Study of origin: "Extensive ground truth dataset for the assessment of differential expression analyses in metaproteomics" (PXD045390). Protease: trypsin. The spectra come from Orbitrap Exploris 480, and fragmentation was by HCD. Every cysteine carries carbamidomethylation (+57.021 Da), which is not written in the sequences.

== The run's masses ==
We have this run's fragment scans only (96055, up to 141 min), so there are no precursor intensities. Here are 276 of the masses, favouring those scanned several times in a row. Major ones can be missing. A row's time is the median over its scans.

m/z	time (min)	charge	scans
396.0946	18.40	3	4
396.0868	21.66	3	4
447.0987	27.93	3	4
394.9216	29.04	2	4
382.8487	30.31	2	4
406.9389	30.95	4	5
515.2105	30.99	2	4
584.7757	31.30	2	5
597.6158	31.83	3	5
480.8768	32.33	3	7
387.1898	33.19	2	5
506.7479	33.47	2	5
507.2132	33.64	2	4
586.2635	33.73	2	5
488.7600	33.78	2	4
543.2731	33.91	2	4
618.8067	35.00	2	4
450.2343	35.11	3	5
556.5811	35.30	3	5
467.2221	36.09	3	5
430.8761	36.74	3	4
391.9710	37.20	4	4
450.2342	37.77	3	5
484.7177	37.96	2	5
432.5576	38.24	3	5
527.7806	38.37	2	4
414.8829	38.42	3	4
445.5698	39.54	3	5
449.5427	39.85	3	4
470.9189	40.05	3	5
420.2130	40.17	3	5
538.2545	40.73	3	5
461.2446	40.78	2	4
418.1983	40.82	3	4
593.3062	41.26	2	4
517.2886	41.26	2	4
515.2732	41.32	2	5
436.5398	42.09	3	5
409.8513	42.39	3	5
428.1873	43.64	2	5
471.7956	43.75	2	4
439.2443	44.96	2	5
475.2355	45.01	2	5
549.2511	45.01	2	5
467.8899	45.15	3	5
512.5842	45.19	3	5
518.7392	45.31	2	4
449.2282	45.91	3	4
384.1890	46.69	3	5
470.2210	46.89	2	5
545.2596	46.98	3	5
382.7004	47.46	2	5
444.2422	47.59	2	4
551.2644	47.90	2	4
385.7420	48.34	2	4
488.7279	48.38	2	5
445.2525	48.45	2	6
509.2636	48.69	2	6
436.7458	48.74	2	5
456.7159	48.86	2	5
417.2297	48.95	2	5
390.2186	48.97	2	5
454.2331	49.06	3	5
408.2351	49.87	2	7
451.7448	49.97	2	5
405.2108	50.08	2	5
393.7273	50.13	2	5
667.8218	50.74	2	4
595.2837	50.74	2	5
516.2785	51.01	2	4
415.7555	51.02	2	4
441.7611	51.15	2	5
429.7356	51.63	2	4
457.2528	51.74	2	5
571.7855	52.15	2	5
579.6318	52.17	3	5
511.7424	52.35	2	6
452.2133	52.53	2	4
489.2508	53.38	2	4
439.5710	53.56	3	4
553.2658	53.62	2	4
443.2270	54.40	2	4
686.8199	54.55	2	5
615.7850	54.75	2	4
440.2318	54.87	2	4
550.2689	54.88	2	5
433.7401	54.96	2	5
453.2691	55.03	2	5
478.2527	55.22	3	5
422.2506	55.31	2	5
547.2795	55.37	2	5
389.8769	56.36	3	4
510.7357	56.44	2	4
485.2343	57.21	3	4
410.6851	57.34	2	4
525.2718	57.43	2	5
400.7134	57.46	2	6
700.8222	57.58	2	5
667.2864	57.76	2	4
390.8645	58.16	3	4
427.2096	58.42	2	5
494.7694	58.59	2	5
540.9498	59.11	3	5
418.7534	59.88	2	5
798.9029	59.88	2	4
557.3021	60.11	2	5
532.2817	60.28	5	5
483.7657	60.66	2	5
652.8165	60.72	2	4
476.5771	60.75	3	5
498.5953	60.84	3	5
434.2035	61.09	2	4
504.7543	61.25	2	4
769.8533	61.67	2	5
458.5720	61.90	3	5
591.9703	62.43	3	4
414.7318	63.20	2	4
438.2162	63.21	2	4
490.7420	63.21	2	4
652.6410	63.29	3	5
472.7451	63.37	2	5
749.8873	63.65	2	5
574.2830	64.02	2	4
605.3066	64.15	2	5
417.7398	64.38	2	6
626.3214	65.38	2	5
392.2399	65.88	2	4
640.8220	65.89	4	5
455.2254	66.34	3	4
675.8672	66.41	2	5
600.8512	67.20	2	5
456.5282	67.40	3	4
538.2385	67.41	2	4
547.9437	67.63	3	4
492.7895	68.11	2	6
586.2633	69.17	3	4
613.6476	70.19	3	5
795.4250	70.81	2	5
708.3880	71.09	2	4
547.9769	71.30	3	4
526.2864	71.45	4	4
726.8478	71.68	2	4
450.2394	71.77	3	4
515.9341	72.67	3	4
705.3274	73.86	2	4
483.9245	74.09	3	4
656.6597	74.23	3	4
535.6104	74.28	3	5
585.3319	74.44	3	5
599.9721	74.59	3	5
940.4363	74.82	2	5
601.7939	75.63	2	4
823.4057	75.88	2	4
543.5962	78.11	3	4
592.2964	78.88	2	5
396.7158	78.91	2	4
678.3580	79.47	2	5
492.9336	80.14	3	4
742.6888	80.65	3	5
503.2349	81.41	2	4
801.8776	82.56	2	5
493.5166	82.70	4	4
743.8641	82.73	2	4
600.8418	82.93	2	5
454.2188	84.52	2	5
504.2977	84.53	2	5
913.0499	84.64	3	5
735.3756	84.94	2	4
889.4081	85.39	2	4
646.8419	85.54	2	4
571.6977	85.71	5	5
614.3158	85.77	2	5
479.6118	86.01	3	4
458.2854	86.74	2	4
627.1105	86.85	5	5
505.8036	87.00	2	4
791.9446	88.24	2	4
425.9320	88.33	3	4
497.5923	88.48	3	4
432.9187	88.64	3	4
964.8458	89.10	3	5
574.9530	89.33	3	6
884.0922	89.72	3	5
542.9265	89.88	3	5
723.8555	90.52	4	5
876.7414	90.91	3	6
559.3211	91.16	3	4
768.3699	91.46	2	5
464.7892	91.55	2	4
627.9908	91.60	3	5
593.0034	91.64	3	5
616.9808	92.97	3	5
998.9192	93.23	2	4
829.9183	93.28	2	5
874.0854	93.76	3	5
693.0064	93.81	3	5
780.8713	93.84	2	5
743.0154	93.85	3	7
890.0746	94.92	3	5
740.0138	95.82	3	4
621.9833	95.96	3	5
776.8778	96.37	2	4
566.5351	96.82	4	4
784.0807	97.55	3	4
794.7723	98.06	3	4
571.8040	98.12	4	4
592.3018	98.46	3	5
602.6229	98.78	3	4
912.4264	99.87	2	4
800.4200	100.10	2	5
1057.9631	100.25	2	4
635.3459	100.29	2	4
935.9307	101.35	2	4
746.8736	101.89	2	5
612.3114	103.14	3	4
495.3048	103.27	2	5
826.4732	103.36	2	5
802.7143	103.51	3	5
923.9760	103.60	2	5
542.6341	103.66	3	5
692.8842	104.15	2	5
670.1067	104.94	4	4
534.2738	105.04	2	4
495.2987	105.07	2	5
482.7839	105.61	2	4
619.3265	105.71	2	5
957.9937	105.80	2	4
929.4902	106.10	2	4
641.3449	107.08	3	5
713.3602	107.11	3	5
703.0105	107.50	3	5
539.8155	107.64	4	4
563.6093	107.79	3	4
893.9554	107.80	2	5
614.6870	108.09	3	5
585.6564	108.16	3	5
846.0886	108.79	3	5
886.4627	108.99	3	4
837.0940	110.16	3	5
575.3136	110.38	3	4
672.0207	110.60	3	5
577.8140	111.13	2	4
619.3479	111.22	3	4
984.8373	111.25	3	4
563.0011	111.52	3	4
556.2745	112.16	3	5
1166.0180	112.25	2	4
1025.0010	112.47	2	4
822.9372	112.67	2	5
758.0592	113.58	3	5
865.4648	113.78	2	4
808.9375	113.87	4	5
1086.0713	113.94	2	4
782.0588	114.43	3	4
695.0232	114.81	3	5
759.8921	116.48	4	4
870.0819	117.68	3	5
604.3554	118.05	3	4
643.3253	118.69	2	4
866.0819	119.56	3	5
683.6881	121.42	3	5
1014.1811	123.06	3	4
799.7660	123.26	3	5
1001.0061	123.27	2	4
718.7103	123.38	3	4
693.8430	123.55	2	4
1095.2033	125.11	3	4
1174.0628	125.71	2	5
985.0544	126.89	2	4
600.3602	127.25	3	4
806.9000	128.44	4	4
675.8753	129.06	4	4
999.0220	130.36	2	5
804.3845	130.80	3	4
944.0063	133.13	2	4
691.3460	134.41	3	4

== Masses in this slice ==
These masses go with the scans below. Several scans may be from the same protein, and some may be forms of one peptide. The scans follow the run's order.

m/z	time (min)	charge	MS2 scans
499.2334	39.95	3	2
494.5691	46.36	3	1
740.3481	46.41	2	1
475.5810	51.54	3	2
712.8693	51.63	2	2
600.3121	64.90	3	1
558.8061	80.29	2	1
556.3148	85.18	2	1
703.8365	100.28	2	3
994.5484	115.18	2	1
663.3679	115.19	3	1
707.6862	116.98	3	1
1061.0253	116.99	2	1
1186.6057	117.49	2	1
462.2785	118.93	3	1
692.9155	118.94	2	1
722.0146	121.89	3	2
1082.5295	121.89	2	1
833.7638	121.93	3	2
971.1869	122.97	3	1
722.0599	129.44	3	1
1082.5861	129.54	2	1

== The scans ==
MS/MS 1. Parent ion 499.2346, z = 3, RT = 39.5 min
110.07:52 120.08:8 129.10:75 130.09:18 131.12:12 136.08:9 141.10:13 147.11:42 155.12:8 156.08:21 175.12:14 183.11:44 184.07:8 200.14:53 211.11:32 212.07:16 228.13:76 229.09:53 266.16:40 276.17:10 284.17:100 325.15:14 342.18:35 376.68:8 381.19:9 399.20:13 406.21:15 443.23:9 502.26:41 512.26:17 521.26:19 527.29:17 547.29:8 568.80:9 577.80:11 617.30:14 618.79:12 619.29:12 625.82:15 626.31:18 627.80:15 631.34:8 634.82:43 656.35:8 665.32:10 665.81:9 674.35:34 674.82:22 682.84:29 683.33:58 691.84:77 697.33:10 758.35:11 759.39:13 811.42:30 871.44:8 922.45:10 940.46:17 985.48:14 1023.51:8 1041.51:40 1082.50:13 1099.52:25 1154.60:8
Sequence: AKFEAM[Oxidation]ANDPETR
Reliability: good
Fragment ions:
* 120.08 = immonium F
* 175.12 = y(1)
* 183.11 = b(2)-17
* 200.14 = b(2)
* 276.17 = y(2)
* 502.26 = y(4)
* 547.29 = b(5)
* 617.30 = y(5)
Probable second peptide in the scan: INNLTEHFKDHK (3+), giving y(1) 147.11, b(2) 228.13, y(2) 284.17, b(3) 342.18, y(3) 399.20, y(4) 527.29, y(6) 811.42, y(7) 940.46, y(8) 1041.51, y(9) 1154.60

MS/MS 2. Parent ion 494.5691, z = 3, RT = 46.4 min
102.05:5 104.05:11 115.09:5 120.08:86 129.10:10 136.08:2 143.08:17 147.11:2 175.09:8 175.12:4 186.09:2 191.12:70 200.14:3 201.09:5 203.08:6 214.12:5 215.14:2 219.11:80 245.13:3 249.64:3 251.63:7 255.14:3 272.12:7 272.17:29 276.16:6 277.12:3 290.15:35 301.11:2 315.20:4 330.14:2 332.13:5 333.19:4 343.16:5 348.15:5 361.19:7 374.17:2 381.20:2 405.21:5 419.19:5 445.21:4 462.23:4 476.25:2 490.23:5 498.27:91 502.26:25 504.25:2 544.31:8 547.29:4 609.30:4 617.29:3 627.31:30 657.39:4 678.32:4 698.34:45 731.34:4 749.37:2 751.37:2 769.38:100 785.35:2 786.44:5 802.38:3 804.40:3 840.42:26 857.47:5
Sequence: AKFEAMANDPETR selected as M+2
Reliability: firm
Fragment ions:
* 102.05 = immonium E
* 104.05 = immonium M
* 120.08 = immonium F
* 175.12 = y(1)
* 200.14 = b(2)
* 251.63 = y(4)^2
* 276.16 = y(2)
* 405.21 = y(3)
* 476.25 = b(4)
* 502.26 = y(4)
* 547.29 = b(5)
* 617.29 = y(5)
* 678.32 = b(6)
* 731.34 = y(6)
* 749.37 = b(7)
* 785.35 = y(7)-17
* 802.38 = y(7)

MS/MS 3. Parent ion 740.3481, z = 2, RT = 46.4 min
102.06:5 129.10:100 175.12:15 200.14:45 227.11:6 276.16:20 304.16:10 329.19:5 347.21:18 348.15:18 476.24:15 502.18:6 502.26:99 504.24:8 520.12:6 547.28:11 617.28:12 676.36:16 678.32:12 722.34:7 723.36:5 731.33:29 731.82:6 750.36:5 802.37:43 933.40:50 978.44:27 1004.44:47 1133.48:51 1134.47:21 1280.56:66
Relative to scan 1, this peptide measures about 16.00 Da lighter. The peaks in common include that scan's b(2), b(5), y(1), y(2), y(4) and y(5).
Sequence: AKFEAMANDPETR
Reliability: firm
Fragment ions:
* 102.06 = immonium E
* 175.12 = y(1)
* 200.14 = b(2)
* 276.16 = y(2)
* 329.19 = b(3)-18
* 347.21 = b(3)
* 348.15 = internal FEA
* 476.24 = b(4)
* 502.26 = y(4)
* 547.28 = b(5)
* 617.28 = y(5)
* 678.32 = b(6)
* 731.33 = y(6)
* 731.82 = p-17^2
* 802.37 = y(7)
* 933.40 = y(8)
* 978.44 = b(9)
* 1004.44 = y(9)
* 1133.48 = y(10)
* 1280.56 = y(11)

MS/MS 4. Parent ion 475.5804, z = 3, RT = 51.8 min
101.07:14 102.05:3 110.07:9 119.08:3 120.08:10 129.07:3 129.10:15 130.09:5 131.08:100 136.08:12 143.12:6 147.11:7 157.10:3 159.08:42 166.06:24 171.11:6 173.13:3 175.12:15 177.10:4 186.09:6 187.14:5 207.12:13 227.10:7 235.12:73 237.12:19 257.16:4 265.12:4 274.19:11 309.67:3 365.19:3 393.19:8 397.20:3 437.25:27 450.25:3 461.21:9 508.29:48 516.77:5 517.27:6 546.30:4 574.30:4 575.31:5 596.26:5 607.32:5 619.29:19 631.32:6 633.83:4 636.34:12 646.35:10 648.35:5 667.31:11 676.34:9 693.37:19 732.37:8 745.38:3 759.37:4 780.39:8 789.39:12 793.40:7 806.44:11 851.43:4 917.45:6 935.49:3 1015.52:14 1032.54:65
Sequence: SAPHPEIGQAYVR
Reliability: firm
Fragment ions:
* 101.07 = immonium Q
* 102.05 = immonium E
* 110.07 = immonium H
* 131.08 = a(2)
* 136.08 = immonium Y
* 143.12 = internal IG-28
* 159.08 = b(2)
* 171.11 = internal IG
* 175.12 = y(1)
* 186.09 = internal GQ
* 207.12 = internal PH-28
* 227.10 = internal PE
* 235.12 = internal PH
* 257.16 = y(2)-17
* 274.19 = y(2)
* 365.19 = a(4)
* 393.19 = b(4)
* 437.25 = y(3)
* 461.21 = internal PHPE
* 508.29 = y(4)
* 516.77 = y(9)^2
* 517.27 = y(9)^2 iso1
* 574.30 = internal PHPEI
* 619.29 = b(6)
* 631.32 = internal PHPEIG
* 633.83 = y(11)^2
* 636.34 = y(5)
* 676.34 = y(6)-17
* 693.37 = y(6)
* 732.37 = b(7)
* 789.39 = b(8)
* 917.45 = b(9)
* 935.49 = y(8)
* 1015.52 = y(9)-17
* 1032.54 = y(9)

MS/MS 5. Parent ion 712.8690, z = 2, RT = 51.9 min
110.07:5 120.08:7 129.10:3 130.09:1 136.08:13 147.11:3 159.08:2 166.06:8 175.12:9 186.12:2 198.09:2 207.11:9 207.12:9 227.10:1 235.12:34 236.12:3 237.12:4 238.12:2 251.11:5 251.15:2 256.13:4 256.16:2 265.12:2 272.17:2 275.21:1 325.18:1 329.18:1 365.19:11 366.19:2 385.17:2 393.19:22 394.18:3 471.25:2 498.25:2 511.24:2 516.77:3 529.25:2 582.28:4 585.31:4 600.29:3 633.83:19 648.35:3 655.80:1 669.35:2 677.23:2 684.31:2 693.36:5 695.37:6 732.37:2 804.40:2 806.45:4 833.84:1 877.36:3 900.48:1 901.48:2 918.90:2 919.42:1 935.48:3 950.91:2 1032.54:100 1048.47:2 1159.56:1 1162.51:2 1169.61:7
The same neutral mass as scan 4, at another charge and at about the same time. The peaks in common include that scan's b(2), b(4), b(7), y(1), y(6), y(9), y(9)^2 and y(11)^2.
Sequence: SAPHPEIGQAYVR
Reliability: firm
Fragment ions:
* 110.07 = immonium H
* 136.08 = immonium Y
* 159.08 = b(2)
* 175.12 = y(1)
* 227.10 = internal PE
* 235.12 = internal PH
* 238.12 = b(3)-18
* 256.13 = b(3)
* 365.19 = a(4)
* 393.19 = b(4)
* 516.77 = y(9)^2
* 585.31 = y(10)^2
* 633.83 = y(11)^2
* 669.35 = y(12)^2
* 693.36 = y(6)
* 732.37 = b(7)
* 806.45 = y(7)
* 1032.54 = y(9)
* 1169.61 = y(10)

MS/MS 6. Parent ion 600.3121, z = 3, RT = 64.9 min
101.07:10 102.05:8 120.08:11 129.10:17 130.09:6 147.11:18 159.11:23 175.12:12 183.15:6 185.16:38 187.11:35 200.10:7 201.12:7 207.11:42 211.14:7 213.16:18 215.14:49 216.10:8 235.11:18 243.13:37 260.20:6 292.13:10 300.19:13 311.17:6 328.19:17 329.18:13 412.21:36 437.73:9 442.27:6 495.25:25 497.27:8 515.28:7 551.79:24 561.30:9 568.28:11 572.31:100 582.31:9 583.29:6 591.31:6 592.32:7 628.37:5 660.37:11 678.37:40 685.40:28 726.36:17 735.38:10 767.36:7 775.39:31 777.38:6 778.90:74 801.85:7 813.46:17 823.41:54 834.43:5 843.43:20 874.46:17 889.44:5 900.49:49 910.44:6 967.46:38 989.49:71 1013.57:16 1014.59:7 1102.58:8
Sequence: LESNPTGARDDALQALK
Reliability: good
Fragment ions:
* 101.07 = immonium Q
* 102.05 = immonium E
* 129.10 = y(1)-18
* 130.09 = y(1)-17
* 147.11 = y(1)
* 215.14 = a(2)
* 243.13 = b(2)
* 260.20 = y(2)
* 442.27 = y(4)-17
* 515.28 = y(9)^2
* 678.37 = y(13)^2
* 735.38 = y(14)^2
* 778.90 = y(15)^2
* 834.43 = y(16)-18^2
* 843.43 = y(16)^2
Probable second peptide in the scan: SVISQIPTAQR (2+), giving y(1) 175.12, b(2) 187.11, b(3) 300.19, y(5) 572.31, b(6) 628.37, y(6) 685.40, y(7) 813.46, y(8) 900.49, y(9) 1013.57

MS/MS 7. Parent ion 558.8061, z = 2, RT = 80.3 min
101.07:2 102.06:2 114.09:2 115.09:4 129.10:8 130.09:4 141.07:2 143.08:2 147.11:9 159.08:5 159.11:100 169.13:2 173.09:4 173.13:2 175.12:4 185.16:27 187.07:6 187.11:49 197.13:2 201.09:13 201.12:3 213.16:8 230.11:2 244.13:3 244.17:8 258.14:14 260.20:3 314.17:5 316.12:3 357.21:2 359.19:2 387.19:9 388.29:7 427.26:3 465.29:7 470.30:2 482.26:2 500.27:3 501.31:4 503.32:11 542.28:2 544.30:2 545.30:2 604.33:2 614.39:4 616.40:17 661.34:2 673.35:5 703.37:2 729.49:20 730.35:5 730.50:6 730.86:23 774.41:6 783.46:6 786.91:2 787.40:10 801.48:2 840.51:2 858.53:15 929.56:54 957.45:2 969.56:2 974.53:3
Sequence: AASILEQAWK
Reliability: tentative
Fragment ions:
* 101.07 = immonium Q
* 102.06 = immonium E
* 115.09 = a(2)
* 129.10 = y(1)-18
* 130.09 = y(1)-17
* 143.08 = b(2)
* 147.11 = y(1)
* 230.11 = b(3)
* 661.34 = y(5)
* 774.41 = y(6)
* 974.53 = y(8)

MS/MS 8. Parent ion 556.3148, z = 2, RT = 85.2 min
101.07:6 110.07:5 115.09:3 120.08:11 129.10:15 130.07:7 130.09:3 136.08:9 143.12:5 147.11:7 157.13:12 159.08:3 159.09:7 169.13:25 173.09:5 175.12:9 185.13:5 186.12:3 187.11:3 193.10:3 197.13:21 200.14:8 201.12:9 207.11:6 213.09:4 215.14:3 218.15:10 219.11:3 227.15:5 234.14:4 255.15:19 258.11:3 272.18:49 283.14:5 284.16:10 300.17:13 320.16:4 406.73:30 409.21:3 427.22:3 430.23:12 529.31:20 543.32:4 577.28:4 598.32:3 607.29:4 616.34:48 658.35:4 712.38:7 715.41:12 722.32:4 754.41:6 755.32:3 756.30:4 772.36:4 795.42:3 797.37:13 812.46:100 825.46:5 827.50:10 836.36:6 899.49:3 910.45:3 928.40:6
Sequence: WLPVSPVTGR
Reliability: good
Fragment ions:
* 159.08 = internal TG
* 159.09 = immonium W
* 169.13 = internal PV-28
* 175.12 = y(1)
* 187.11 = internal VS
* 197.13 = internal PV
* 201.12 = internal VT
* 272.18 = a(2)
* 284.16 = internal PVS
* 300.17 = b(2)
* 406.73 = y(8)^2
* 529.31 = y(5)
* 616.34 = y(6)
* 715.41 = y(7)
* 812.46 = y(8)

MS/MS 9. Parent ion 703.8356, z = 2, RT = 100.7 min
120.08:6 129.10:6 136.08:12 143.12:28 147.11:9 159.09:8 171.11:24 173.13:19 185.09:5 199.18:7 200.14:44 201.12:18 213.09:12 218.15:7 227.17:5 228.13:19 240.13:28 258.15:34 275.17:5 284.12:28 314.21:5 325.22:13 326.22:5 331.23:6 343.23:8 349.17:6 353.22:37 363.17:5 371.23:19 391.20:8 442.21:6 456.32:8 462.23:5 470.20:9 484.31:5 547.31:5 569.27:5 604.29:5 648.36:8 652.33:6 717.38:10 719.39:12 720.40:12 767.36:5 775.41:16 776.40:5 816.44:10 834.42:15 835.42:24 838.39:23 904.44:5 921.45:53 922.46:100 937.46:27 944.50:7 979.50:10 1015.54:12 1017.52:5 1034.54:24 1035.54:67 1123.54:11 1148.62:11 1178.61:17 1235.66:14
Sequence: DPAWVADGFVSDK
Reliability: firm
Fragment ions:
* 120.08 = immonium F
* 129.10 = y(1)-18
* 147.11 = y(1)
* 159.09 = immonium W
* 185.09 = a(2)
* 213.09 = b(2)
* 284.12 = b(3)
* 349.17 = y(3)
* 442.21 = a(4)
* 470.20 = b(4)
* 569.27 = b(5)
* 652.33 = y(6)
* 767.36 = y(7)
* 838.39 = y(8)
* 937.46 = y(9)
* 1123.54 = y(10)
Probable second peptide in the scan: GLSLLSDATTDLAK (2+), giving b(2) 171.11, y(2) 218.15, b(3) 258.15, y(3) 331.23, b(4) 371.23, b(5) 484.31, y(5) 547.31, y(6) 648.36, y(7) 719.39, y(8) 834.42, y(9) 921.45, y(10) 1034.54

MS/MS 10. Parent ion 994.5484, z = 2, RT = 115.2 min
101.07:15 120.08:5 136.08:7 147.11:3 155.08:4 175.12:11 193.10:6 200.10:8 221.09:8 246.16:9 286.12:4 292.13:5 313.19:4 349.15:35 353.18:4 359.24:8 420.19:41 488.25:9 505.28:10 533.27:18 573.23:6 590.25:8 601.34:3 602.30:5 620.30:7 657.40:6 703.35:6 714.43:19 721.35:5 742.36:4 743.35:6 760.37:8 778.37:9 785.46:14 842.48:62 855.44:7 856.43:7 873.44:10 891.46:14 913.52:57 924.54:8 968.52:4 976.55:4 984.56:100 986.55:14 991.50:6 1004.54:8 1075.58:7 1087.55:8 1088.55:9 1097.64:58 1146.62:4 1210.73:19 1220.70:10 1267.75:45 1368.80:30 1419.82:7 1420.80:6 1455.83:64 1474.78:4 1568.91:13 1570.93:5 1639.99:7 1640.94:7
Sequence: GYQALSTGLIAAGAGNALLAR
Reliability: firm
Fragment ions:
* 101.07 = immonium Q
* 136.08 = immonium Y
* 175.12 = y(1)
* 193.10 = a(2)
* 200.10 = internal QA
* 221.09 = b(2)
* 246.16 = y(2)
* 292.13 = internal YQ
* 313.19 = internal QAL
* 349.15 = b(3)
* 359.24 = y(3)
* 420.19 = b(4)
* 505.28 = a(5)
* 533.27 = b(5)
* 620.30 = b(6)
* 657.40 = y(6)
* 703.35 = b(7)-18
* 714.43 = y(7)
* 721.35 = b(7)
* 760.37 = b(8)-18
* 778.37 = b(8)
* 785.46 = y(8)
* 842.48 = y(9)
* 873.44 = b(9)-18
* 891.46 = b(9)
* 913.52 = y(10)
* 976.55 = a(10)
* 984.56 = y(11)
* 1004.54 = b(10)
* 1075.58 = b(11)
* 1097.64 = y(12)
* 1146.62 = b(12)
* 1210.73 = y(13)
* 1267.75 = y(14)
* 1368.80 = y(15)
* 1455.83 = y(16)
* 1568.91 = y(17)

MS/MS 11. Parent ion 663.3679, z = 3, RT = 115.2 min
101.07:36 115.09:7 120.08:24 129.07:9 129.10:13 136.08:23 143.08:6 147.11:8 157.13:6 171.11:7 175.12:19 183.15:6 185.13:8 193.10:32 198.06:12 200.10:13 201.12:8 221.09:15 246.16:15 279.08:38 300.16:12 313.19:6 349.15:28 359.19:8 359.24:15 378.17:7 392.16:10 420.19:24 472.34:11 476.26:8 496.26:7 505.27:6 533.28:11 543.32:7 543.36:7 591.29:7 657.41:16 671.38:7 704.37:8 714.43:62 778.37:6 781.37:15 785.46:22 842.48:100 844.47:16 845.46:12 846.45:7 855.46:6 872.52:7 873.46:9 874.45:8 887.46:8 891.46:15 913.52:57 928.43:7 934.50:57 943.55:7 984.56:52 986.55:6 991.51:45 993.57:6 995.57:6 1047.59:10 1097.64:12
The same neutral mass as scan 10, in a different charge state and at about the same time. Shared peaks include scan 10's y(3), y(6), y(7), y(8), y(9), y(10), y(11) and y(12).
Sequence: GYQALSTGLIAAGAGNALLAR
Reliability: firm
Fragment ions:
* 101.07 = immonium Q
* 115.09 = internal AA-28
* 129.07 = internal AG
* 136.08 = immonium Y
* 143.08 = internal AA
* 157.13 = internal AL-28
* 171.11 = internal GL
* 175.12 = y(1)
* 185.13 = internal AL
* 193.10 = a(2)
* 200.10 = internal QA
* 201.12 = internal LS
* 221.09 = b(2)
* 246.16 = y(2)
* 313.19 = internal QAL
* 349.15 = b(3)
* 359.19 = internal LSTG
* 359.24 = y(3)
* 420.19 = b(4)
* 505.27 = a(5)
* 533.28 = b(5)
* 543.36 = y(5)
* 657.41 = y(6)
* 714.43 = y(7)
* 778.37 = b(8)
* 785.46 = y(8)
* 842.48 = y(9)
* 891.46 = b(9)
* 913.52 = y(10)
* 984.56 = y(11)
* 1097.64 = y(12)

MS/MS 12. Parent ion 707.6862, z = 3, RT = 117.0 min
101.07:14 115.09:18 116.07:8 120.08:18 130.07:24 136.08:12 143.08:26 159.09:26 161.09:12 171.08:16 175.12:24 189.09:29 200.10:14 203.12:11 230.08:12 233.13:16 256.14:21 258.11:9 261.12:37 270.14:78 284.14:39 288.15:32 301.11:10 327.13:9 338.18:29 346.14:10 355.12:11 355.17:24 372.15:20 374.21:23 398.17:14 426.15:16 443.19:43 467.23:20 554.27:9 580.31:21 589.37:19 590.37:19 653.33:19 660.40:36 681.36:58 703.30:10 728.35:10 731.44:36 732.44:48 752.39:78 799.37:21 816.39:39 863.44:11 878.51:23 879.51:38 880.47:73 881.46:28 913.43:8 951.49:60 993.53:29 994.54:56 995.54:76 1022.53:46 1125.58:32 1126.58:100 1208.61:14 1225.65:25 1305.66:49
Sequence: AADNAPYLPWAAQATLEYR
Reliability: firm
Fragment ions:
* 101.07 = immonium Q
* 115.09 = a(2)
* 136.08 = immonium Y
* 143.08 = b(2)
* 159.09 = immonium W
* 175.12 = y(1)
* 258.11 = b(3)
* 301.11 = internal ADN
* 338.18 = y(2)
* 355.12 = b(4)-17
* 355.17 = internal PWA
* 372.15 = b(4)
* 374.21 = internal PYL
* 398.17 = internal DNAP
* 443.19 = b(5)
* 467.23 = y(3)
* 554.27 = internal PWAAQ
* 580.31 = y(4)
* 653.33 = y(11)^2
* 681.36 = y(5)
* 703.30 = b(7)
* 752.39 = y(6)
* 816.39 = b(8)
* 863.44 = y(7)-17
* 913.43 = b(9)
* 951.49 = y(8)
* 1022.53 = y(9)
* 1208.61 = y(10)
* 1305.66 = y(11)
Probable second peptide in the scan: STVMDFAASTLLR (2+), giving b(2) 189.09, b(3) 288.15, y(5) 589.37, y(6) 660.40, y(7) 731.44, y(8) 878.51, y(9) 993.53

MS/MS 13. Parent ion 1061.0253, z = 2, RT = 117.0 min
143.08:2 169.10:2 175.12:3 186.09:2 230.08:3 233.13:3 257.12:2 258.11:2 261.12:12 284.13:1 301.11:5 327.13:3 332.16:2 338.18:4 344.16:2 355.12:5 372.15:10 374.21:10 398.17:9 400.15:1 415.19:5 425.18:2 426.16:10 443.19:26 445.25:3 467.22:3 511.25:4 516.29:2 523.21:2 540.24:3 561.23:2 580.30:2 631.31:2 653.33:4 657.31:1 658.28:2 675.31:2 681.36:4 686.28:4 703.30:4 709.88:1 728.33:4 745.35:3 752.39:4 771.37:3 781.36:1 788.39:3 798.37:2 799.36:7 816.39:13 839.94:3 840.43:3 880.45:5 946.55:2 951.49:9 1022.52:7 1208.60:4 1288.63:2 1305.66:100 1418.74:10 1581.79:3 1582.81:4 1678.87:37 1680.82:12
Same neutral mass as scan 12, at another charge and at about the same time. The peaks in common include that scan's y(4), y(5), y(6), y(8), y(9), y(10), y(11) and y(11)^2.
Sequence: AADNAPYLPWAAQATLEYR
Reliability: firm
Fragment ions:
* 143.08 = b(2)
* 169.10 = internal AP
* 175.12 = y(1)
* 186.09 = internal NA
* 230.08 = internal DN
* 233.13 = internal PY-28
* 258.11 = b(3)
* 261.12 = internal PY
* 301.11 = internal ADN
* 332.16 = internal APY
* 338.18 = y(2)
* 344.16 = a(4)
* 355.12 = b(4)-17
* 372.15 = b(4)
* 374.21 = internal PYL
* 398.17 = internal DNAP
* 415.19 = a(5)
* 425.18 = b(5)-18
* 426.16 = b(5)-17
* 443.19 = b(5)
* 445.25 = internal APYL
* 467.22 = y(3)
* 523.21 = b(6)-17
* 540.24 = b(6)
* 580.30 = y(4)
* 653.33 = y(11)^2
* 675.31 = a(7)
* 681.36 = y(5)
* 686.28 = b(7)-17
* 703.30 = b(7)
* 709.88 = y(12)^2
* 752.39 = y(6)
* 788.39 = a(8)
* 798.37 = b(8)-18
* 799.36 = b(8)-17
* 816.39 = b(8)
* 839.94 = y(14)^2
* 840.43 = y(14)^2 iso1
* 880.45 = y(7)
* 951.49 = y(8)
* 1022.52 = y(9)
* 1208.60 = y(10)
* 1288.63 = y(11)-17
* 1305.66 = y(11)
* 1418.74 = y(12)
* 1581.79 = y(13)
* 1582.81 = y(13) iso1
* 1678.87 = y(14)

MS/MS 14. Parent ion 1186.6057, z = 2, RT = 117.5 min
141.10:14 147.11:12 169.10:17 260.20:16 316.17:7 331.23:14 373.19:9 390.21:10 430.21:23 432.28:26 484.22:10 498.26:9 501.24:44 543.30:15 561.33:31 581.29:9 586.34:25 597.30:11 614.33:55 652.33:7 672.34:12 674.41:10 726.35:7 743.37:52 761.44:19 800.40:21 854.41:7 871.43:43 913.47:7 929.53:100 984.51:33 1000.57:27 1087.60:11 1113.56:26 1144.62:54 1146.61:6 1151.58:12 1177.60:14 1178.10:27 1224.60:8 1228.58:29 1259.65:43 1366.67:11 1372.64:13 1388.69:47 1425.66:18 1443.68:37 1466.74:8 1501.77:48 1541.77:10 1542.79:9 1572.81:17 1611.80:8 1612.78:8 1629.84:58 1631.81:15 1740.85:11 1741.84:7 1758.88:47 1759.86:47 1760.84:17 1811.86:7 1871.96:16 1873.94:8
Sequence: APFGQIEGALEDGSAPASIETALK
Reliability: firm
Fragment ions:
* 141.10 = a(2)
* 147.11 = y(1)
* 169.10 = b(2)
* 260.20 = y(2)
* 316.17 = b(3)
* 331.23 = y(3)
* 373.19 = b(4)
* 430.21 = internal PFGQ
* 432.28 = y(4)
* 484.22 = b(5)-17
* 498.26 = internal PASIE
* 501.24 = b(5)
* 561.33 = y(5)
* 586.34 = a(6)
* 597.30 = b(6)-17
* 614.33 = b(6)
* 672.34 = internal PFGQIE
* 674.41 = y(6)
* 726.35 = b(7)-17
* 743.37 = b(7)
* 761.44 = y(7)
* 800.40 = b(8)
* 854.41 = b(9)-17
* 871.43 = b(9)
* 929.53 = y(9)
* 984.51 = b(10)
* 1000.57 = y(10)
* 1087.60 = y(11)
* 1113.56 = b(11)
* 1144.62 = y(12)
* 1177.60 = p-18^2
* 1178.10 = p-17^2
* 1228.58 = b(12)
* 1259.65 = y(13)
* 1372.64 = b(14)
* 1388.69 = y(14)
* 1425.66 = b(15)-18
* 1443.68 = b(15)
* 1501.77 = y(15)
* 1572.81 = y(16)
* 1611.80 = y(17)-18
* 1629.84 = y(17)
* 1740.85 = y(18)-18
* 1741.84 = y(18)-17
* 1758.88 = y(18)
* 1811.86 = b(19)
* 1871.96 = y(19)

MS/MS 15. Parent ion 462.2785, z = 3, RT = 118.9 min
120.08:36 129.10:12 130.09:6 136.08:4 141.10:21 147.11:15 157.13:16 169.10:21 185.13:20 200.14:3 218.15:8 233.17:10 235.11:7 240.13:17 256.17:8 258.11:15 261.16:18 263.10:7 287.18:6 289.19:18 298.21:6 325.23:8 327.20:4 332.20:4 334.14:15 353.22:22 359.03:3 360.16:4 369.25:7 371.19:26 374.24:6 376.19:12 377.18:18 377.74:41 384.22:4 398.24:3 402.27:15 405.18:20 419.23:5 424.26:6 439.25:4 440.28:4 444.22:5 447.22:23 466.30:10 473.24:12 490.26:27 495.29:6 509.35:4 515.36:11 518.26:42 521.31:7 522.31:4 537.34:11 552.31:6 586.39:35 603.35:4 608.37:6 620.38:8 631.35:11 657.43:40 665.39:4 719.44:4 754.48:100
Sequence: LAADFIPAALIAAK
Reliability: firm
Fragment ions:
* 120.08 = immonium F
* 129.10 = y(1)-18
* 130.09 = y(1)-17
* 141.10 = internal PA-28
* 147.11 = y(1)
* 157.13 = a(2)
* 169.10 = internal PA
* 185.13 = b(2)
* 200.14 = y(2)-18
* 218.15 = y(2)
* 235.11 = internal DF-28
* 240.13 = internal PAA
* 256.17 = b(3)
* 258.11 = internal AAD
* 263.10 = internal DF
* 289.19 = y(3)
* 298.21 = internal ALI
* 334.14 = internal ADF
* 353.22 = internal IPAA
* 369.25 = internal AALI
* 371.19 = b(4)
* 376.19 = internal DFI
* 377.74 = y(8)^2
* 402.27 = y(4)
* 405.18 = internal AADF
* 447.22 = internal ADFI
* 466.30 = internal PAALI
* 473.24 = internal DFIP
* 490.26 = a(5)
* 515.36 = y(5)
* 518.26 = b(5)
* 537.34 = internal PAALIA
* 586.39 = y(6)
* 603.35 = a(6)
* 631.35 = b(6)
* 657.43 = y(7)
* 754.48 = y(8)
Probable second peptide in the scan: QVGVPAIVVFLNK (3+), giving y(2) 261.16, y(3) 374.24, b(4) 384.22, b(6) 552.31, b(7) 665.39, y(6) 719.44

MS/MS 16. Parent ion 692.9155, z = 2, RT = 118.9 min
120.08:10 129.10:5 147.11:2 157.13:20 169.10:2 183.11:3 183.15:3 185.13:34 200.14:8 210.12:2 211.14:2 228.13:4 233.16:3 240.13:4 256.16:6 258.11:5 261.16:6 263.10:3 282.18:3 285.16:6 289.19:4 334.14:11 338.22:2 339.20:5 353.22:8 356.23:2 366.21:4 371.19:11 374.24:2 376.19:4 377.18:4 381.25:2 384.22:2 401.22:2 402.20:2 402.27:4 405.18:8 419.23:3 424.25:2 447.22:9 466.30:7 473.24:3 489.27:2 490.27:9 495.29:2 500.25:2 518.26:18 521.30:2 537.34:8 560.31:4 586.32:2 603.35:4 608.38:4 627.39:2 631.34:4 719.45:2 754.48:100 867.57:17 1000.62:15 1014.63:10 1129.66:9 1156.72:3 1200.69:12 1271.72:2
Same neutral mass as scan 15, at another charge and at about the same time. The peaks in common include that scan's b(3), b(4), b(5), b(6), y(1), y(3), y(4) and y(8).
Sequence: LAADFIPAALIAAK
Reliability: firm
Fragment ions:
* 120.08 = immonium F
* 129.10 = y(1)-18
* 147.11 = y(1)
* 157.13 = a(2)
* 169.10 = internal PA
* 183.15 = internal IP-28
* 185.13 = b(2)
* 200.14 = y(2)-18
* 211.14 = internal IP
* 233.16 = internal FI-28
* 240.13 = internal PAA
* 256.16 = b(3)
* 258.11 = internal AAD
* 261.16 = internal FI
* 263.10 = internal DF
* 282.18 = internal IPA
* 289.19 = y(3)
* 334.14 = internal ADF
* 353.22 = internal IPAA
* 371.19 = b(4)
* 376.19 = internal DFI
* 402.27 = y(4)
* 405.18 = internal AADF
* 447.22 = internal ADFI
* 466.30 = internal PAALI
* 473.24 = internal DFIP
* 490.27 = a(5)
* 500.25 = b(5)-18
* 518.26 = b(5)
* 537.34 = internal PAALIA
* 603.35 = a(6)
* 631.34 = b(6)
* 754.48 = y(8)
* 867.57 = y(9)
* 1014.63 = y(10)
* 1129.66 = y(11)
* 1200.69 = y(12)

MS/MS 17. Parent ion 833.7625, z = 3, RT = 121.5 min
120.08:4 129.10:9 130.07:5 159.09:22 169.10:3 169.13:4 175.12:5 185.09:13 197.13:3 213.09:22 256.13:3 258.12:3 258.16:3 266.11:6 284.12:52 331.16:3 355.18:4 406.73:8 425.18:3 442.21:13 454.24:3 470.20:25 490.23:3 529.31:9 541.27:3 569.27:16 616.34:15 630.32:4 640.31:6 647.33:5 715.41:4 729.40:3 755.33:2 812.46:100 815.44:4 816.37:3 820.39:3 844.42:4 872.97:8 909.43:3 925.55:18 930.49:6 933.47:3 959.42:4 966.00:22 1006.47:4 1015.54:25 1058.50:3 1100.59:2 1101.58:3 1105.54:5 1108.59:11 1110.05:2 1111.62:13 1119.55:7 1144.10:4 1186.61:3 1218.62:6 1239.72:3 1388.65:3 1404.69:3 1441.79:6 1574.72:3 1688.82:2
Compared with scan 9, this peptide measures about 1092.61 Da heavier. The peaks in common include that scan's b(2), b(3), b(4) and b(5). Shifted by that mass: that scan's y(1) to 1239.72 (y(11) here), y(3) to 1441.79 (y(13) here).
Sequence: DPAWVADGFVSDKWLPVSPVTGR
Reliability: firm
Fragment ions:
* 120.08 = immonium F
* 159.09 = immonium W
* 169.10 = internal PA
* 169.13 = internal PV-28
* 175.12 = y(1)
* 185.09 = a(2)
* 197.13 = internal PV
* 213.09 = b(2)
* 256.13 = a(3)
* 266.11 = b(3)-18
* 284.12 = b(3)
* 331.16 = internal SDK
* 355.18 = internal PAW
* 406.73 = y(8)^2
* 442.21 = a(4)
* 454.24 = internal PAWV
* 470.20 = b(4)
* 529.31 = y(5)
* 541.27 = a(5)
* 569.27 = b(5)
* 616.34 = y(6)
* 640.31 = b(6)
* 715.41 = y(7)
* 755.33 = b(7)
* 812.46 = y(8)
* 872.97 = y(16)^2
* 925.55 = y(9)
* 930.49 = y(17)^2
* 933.47 = b(17)-18^2
* 959.42 = b(9)
* 966.00 = y(18)^2
* 1015.54 = y(19)^2
* 1058.50 = b(10)
* 1108.59 = y(20)^2
* 1111.62 = y(10)
* 1144.10 = y(21)^2
* 1239.72 = y(11)
* 1388.65 = b(13)
* 1441.79 = y(13)
* 1574.72 = b(14)

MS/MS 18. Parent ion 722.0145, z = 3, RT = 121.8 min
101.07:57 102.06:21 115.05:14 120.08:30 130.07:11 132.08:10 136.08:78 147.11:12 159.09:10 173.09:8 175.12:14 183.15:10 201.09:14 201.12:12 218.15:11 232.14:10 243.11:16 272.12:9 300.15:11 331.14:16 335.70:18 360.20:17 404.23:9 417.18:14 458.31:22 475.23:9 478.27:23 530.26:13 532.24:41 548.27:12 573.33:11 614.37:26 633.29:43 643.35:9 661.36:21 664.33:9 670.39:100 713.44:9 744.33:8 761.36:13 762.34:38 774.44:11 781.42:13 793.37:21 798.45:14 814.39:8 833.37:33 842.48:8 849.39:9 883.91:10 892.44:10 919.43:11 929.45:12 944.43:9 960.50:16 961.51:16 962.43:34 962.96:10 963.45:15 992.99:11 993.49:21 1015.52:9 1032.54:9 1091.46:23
Sequence: EAAYLLLADIEEAETGDQGR
Reliability: firm
Fragment ions:
* 101.07 = immonium Q
* 102.06 = a(1)
* 136.08 = immonium Y
* 173.09 = a(2)
* 175.12 = y(1)
* 201.09 = b(2)
* 232.14 = y(2)
* 272.12 = b(3)
* 300.15 = internal LAD
* 360.20 = y(3)
* 417.18 = b(4)-18
* 475.23 = y(4)
* 530.26 = b(5)-18
* 532.24 = y(5)
* 548.27 = b(5)
* 633.29 = y(6)
* 643.35 = b(6)-18
* 661.36 = b(6)
* 744.33 = y(7)-18
* 762.34 = y(7)
* 774.44 = b(7)
* 833.37 = y(8)
* 960.50 = b(9)
* 961.51 = b(9) iso1
* 962.43 = y(9)
* 1091.46 = y(10)

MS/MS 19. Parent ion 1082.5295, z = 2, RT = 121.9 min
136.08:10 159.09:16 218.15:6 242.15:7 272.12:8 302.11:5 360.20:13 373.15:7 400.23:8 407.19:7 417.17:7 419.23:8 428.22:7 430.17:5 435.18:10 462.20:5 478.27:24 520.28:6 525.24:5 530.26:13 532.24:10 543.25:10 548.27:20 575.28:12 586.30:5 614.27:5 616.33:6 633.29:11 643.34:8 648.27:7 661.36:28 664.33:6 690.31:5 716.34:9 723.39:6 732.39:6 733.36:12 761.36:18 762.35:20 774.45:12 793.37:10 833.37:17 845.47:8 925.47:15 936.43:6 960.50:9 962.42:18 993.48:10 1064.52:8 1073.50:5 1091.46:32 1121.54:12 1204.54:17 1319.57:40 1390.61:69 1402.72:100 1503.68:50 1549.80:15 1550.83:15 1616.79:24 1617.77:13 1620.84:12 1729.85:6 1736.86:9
The same neutral mass as scan 18, in a different charge state and at about the same time. Recurring here: that scan's b(9), y(3), y(5), y(6), y(7), y(8), y(9) and y(10).
Sequence: EAAYLLLADIEEAETGDQGR
Reliability: firm
Fragment ions:
* 136.08 = immonium Y
* 272.12 = b(3)
* 360.20 = y(3)
* 407.19 = a(4)
* 417.17 = b(4)-18
* 419.23 = internal AAYL
* 435.18 = b(4)
* 520.28 = a(5)
* 530.26 = b(5)-18
* 532.24 = y(5)
* 548.27 = b(5)
* 633.29 = y(6)
* 643.34 = b(6)-18
* 661.36 = b(6)
* 762.35 = y(7)
* 774.45 = b(7)
* 833.37 = y(8)
* 845.47 = b(8)
* 960.50 = b(9)
* 962.42 = y(9)
* 1073.50 = p-18^2
* 1091.46 = y(10)
* 1204.54 = y(11)
* 1319.57 = y(12)
* 1390.61 = y(13)
* 1402.72 = b(13)
* 1503.68 = y(14)
* 1616.79 = y(15)
* 1729.85 = y(16)
Probable second peptide in the scan: LGAWDAFPALQTVEADPYAK (2+), giving y(2) 218.15, b(3) 242.15, y(4) 478.27, b(5) 543.25, y(6) 664.33, b(7) 761.36, y(7) 793.37, y(10) 1121.54, y(14) 1549.80, y(15) 1620.84

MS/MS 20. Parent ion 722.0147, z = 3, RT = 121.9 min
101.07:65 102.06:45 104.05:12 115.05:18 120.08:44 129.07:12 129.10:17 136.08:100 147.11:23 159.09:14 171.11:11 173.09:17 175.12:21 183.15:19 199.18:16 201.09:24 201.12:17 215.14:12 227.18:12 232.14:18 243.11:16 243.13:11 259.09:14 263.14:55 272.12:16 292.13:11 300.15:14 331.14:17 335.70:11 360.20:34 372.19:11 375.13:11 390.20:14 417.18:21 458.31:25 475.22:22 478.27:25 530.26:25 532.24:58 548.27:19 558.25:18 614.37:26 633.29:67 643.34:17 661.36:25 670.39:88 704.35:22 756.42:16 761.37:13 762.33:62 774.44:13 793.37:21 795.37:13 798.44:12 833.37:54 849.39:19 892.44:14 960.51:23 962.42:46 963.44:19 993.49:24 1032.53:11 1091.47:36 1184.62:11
Same precursor as scan 18 and at about the same time. Shared peaks include scan 18's y(2), y(3), y(5), y(6), y(7), y(8), y(9) and y(10).
Sequence: EAAYLLLADIEEAETGDQGR
Reliability: firm
Fragment ions:
* 101.07 = immonium Q
* 102.06 = a(1)
* 136.08 = immonium Y
* 173.09 = a(2)
* 175.12 = y(1)
* 199.18 = internal LL-28
* 201.09 = b(2)
* 215.14 = internal IE-28
* 227.18 = internal LL
* 232.14 = y(2)
* 243.13 = internal IE
* 259.09 = internal EE
* 272.12 = b(3)
* 300.15 = internal LAD
* 360.20 = y(3)
* 417.18 = b(4)-18
* 530.26 = b(5)-18
* 532.24 = y(5)
* 548.27 = b(5)
* 633.29 = y(6)
* 643.34 = b(6)-18
* 661.36 = b(6)
* 756.42 = b(7)-18
* 762.33 = y(7)
* 774.44 = b(7)
* 833.37 = y(8)
* 960.51 = b(9)
* 962.42 = y(9)
* 1091.47 = y(10)
* 1184.62 = b(11)-18

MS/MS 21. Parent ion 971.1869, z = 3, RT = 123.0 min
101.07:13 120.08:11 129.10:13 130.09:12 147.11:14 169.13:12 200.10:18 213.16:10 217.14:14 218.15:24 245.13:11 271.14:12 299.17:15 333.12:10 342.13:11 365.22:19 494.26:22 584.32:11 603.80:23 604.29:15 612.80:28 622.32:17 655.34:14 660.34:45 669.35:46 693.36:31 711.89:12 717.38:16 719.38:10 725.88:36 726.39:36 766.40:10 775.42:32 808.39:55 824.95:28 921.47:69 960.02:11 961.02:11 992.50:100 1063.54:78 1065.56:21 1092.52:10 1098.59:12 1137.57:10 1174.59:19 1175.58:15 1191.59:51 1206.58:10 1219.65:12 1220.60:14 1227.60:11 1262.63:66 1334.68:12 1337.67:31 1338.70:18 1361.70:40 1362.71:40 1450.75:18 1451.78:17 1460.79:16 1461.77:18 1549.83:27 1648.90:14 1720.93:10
Sequence: LEGQRPNNVESLLVVAQAALDAQEFAK selected as M+1
Reliability: firm
Fragment ions:
* 101.07 = immonium Q
* 120.08 = immonium F
* 129.10 = y(1)-18
* 130.09 = y(1)-17
* 147.11 = y(1)
* 200.10 = internal AQ
* 213.16 = internal LV
* 218.15 = y(2)
* 271.14 = internal AQA
* 299.17 = internal VAQ
* 365.22 = y(3)
* 494.26 = y(4)
* 584.32 = b(5)
* 603.80 = b(11)-18^2
* 604.29 = b(11)-17^2
* 612.80 = b(11)^2
* 622.32 = y(5)
* 660.34 = b(12)-18^2
* 669.35 = b(12)^2
* 693.36 = y(6)
* 717.38 = b(13)-17^2
* 725.88 = b(13)^2
* 766.40 = b(14)-18^2
* 775.42 = b(14)^2
* 808.39 = y(7)
* 824.95 = b(15)^2
* 921.47 = y(8)
* 960.02 = b(18)^2
* 992.50 = y(9)
* 1063.54 = y(10)
* 1137.57 = b(10)
* 1174.59 = y(11)-17
* 1191.59 = y(11)
* 1206.58 = b(11)-18
* 1262.63 = y(12)
* 1334.68 = y(25)^2
* 1337.67 = b(12)
* 1338.70 = b(25)-17^2
* 1361.70 = y(13)
* 1362.71 = y(13) iso1
* 1450.75 = b(13)
* 1460.79 = y(14)
* 1549.83 = b(14)
* 1648.90 = b(15)

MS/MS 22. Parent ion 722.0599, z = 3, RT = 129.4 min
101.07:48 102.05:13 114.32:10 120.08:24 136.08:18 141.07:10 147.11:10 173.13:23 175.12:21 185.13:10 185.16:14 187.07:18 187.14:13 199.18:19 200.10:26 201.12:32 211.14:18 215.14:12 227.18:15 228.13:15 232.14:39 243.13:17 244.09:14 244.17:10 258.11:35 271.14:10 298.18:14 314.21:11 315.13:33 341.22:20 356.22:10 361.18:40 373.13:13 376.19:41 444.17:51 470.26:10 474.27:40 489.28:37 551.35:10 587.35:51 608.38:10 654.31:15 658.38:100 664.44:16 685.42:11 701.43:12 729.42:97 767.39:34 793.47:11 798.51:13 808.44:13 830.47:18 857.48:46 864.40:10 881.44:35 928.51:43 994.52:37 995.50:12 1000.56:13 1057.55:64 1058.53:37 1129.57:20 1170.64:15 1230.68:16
Sequence: ADQEPLINLLEAQAALIEGR
Reliability: firm
Fragment ions:
* 101.07 = immonium Q
* 102.05 = immonium E
* 175.12 = y(1)
* 185.13 = internal AL
* 187.07 = b(2)
* 199.18 = internal LI-28
* 200.10 = internal AQ
* 211.14 = internal PL
* 215.14 = internal LE-28
* 227.18 = internal LI
* 228.13 = internal IN
* 232.14 = y(2)
* 243.13 = internal LE
* 244.09 = internal DQ
* 258.11 = internal QE
* 271.14 = internal AQA
* 315.13 = b(3)
* 341.22 = internal LIN
* 361.18 = y(3)
* 373.13 = internal DQE
* 444.17 = b(4)
* 470.26 = internal NLLE
* 474.27 = y(4)
* 551.35 = internal PLINL
* 587.35 = y(5)
* 654.31 = b(6)
* 658.38 = y(6)
* 664.44 = internal PLINLL
* 729.42 = y(7)
* 767.39 = b(7)
* 857.48 = y(8)
* 864.40 = b(8)-17
* 881.44 = b(8)
* 928.51 = y(9)
* 994.52 = b(9)
* 1057.55 = y(10)
* 1170.64 = y(11)

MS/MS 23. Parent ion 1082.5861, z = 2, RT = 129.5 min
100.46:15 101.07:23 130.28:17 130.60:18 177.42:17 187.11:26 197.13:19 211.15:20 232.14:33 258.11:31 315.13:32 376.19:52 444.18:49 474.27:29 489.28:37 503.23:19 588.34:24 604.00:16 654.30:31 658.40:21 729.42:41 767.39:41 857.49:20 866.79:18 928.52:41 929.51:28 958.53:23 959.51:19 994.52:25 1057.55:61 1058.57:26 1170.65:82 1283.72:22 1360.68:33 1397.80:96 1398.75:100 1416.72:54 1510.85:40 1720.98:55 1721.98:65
Same neutral mass as scan 22, in a different charge state and at about the same time. Recurring here: that scan's y(2), y(4), y(6), y(7), y(8), y(9), y(10) and y(11).
Sequence: ADQEPLINLLEAQAALIEGR
Reliability: firm
Fragment ions:
* 101.07 = immonium Q
* 211.15 = internal PL
* 232.14 = y(2)
* 258.11 = internal QE
* 315.13 = b(3)
* 444.18 = b(4)
* 474.27 = y(4)
* 654.30 = b(6)
* 658.40 = y(6)
* 729.42 = y(7)
* 767.39 = b(7)
* 857.49 = y(8)
* 928.52 = y(9)
* 994.52 = b(9)
* 1057.55 = y(10)
* 1170.65 = y(11)
* 1283.72 = y(12)
* 1397.80 = y(13)
* 1510.85 = y(14)
* 1720.98 = y(16)
* 1721.98 = y(16) iso1

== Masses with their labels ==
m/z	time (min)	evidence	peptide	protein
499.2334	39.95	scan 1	AKFEAM[Oxidation]ANDPETR	Transmembrane protein (Q1MAQ4)
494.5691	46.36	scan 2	AKFEAMANDPETR selected as M+2	Transmembrane protein (Q1MAQ4)
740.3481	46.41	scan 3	AKFEAMANDPETR	Transmembrane protein (Q1MAQ4)
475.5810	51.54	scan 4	SAPHPEIGQAYVR	Transmembrane protein (Q1MAQ4)
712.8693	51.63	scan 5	SAPHPEIGQAYVR	Transmembrane protein (Q1MAQ4)
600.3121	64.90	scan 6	LESNPTGARDDALQALK	Transmembrane protein (Q1MAQ4)
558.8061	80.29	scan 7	AASILEQAWK (uncertain)	Transmembrane protein (Q1MAQ4), if the peptide is right
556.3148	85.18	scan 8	WLPVSPVTGR	Transmembrane protein (Q1MAQ4)
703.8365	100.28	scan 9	DPAWVADGFVSDK	Transmembrane protein (Q1MAQ4)
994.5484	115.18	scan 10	GYQALSTGLIAAGAGNALLAR	Transmembrane protein (Q1MAQ4)
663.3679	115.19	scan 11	GYQALSTGLIAAGAGNALLAR	Transmembrane protein (Q1MAQ4)
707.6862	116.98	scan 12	AADNAPYLPWAAQATLEYR	Transmembrane protein (Q1MAQ4)
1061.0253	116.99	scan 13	AADNAPYLPWAAQATLEYR	Transmembrane protein (Q1MAQ4)
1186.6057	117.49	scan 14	APFGQIEGALEDGSAPASIETALK	Transmembrane protein (Q1MAQ4)
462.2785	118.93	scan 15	LAADFIPAALIAAK	Transmembrane protein (Q1MAQ4)
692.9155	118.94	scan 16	LAADFIPAALIAAK	Transmembrane protein (Q1MAQ4)
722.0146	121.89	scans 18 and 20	EAAYLLLADIEEAETGDQGR	Transmembrane protein (Q1MAQ4)
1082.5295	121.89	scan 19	EAAYLLLADIEEAETGDQGR	Transmembrane protein (Q1MAQ4)
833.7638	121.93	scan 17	DPAWVADGFVSDKWLPVSPVTGR	Transmembrane protein (Q1MAQ4)
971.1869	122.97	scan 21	LEGQRPNNVESLLVVAQAALDAQEFAK selected as M+1	Transmembrane protein (Q1MAQ4)
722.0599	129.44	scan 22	ADQEPLINLLEAQAALIEGR	Transmembrane protein (Q1MAQ4)
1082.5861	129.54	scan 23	ADQEPLINLLEAQAALIEGR	Transmembrane protein (Q1MAQ4)

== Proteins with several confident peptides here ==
- Scans 1, 2, 3, 4, 5, 6, 8, 9, 10, 11, 12, 13, 14, 15, 16, 17, 18, 19, 20, 21, 22 and 23: 13 peptides of Transmembrane protein (RL4498, Q1MAQ4, Rhizobium johnstonii). These scans cover residues 85-105, 117-136, 142-154, 181-199, 242-272, 293-305, 322-348, 363-382, 396-418 and 426-449 of its 542 residues. Scan 7 may belong here too.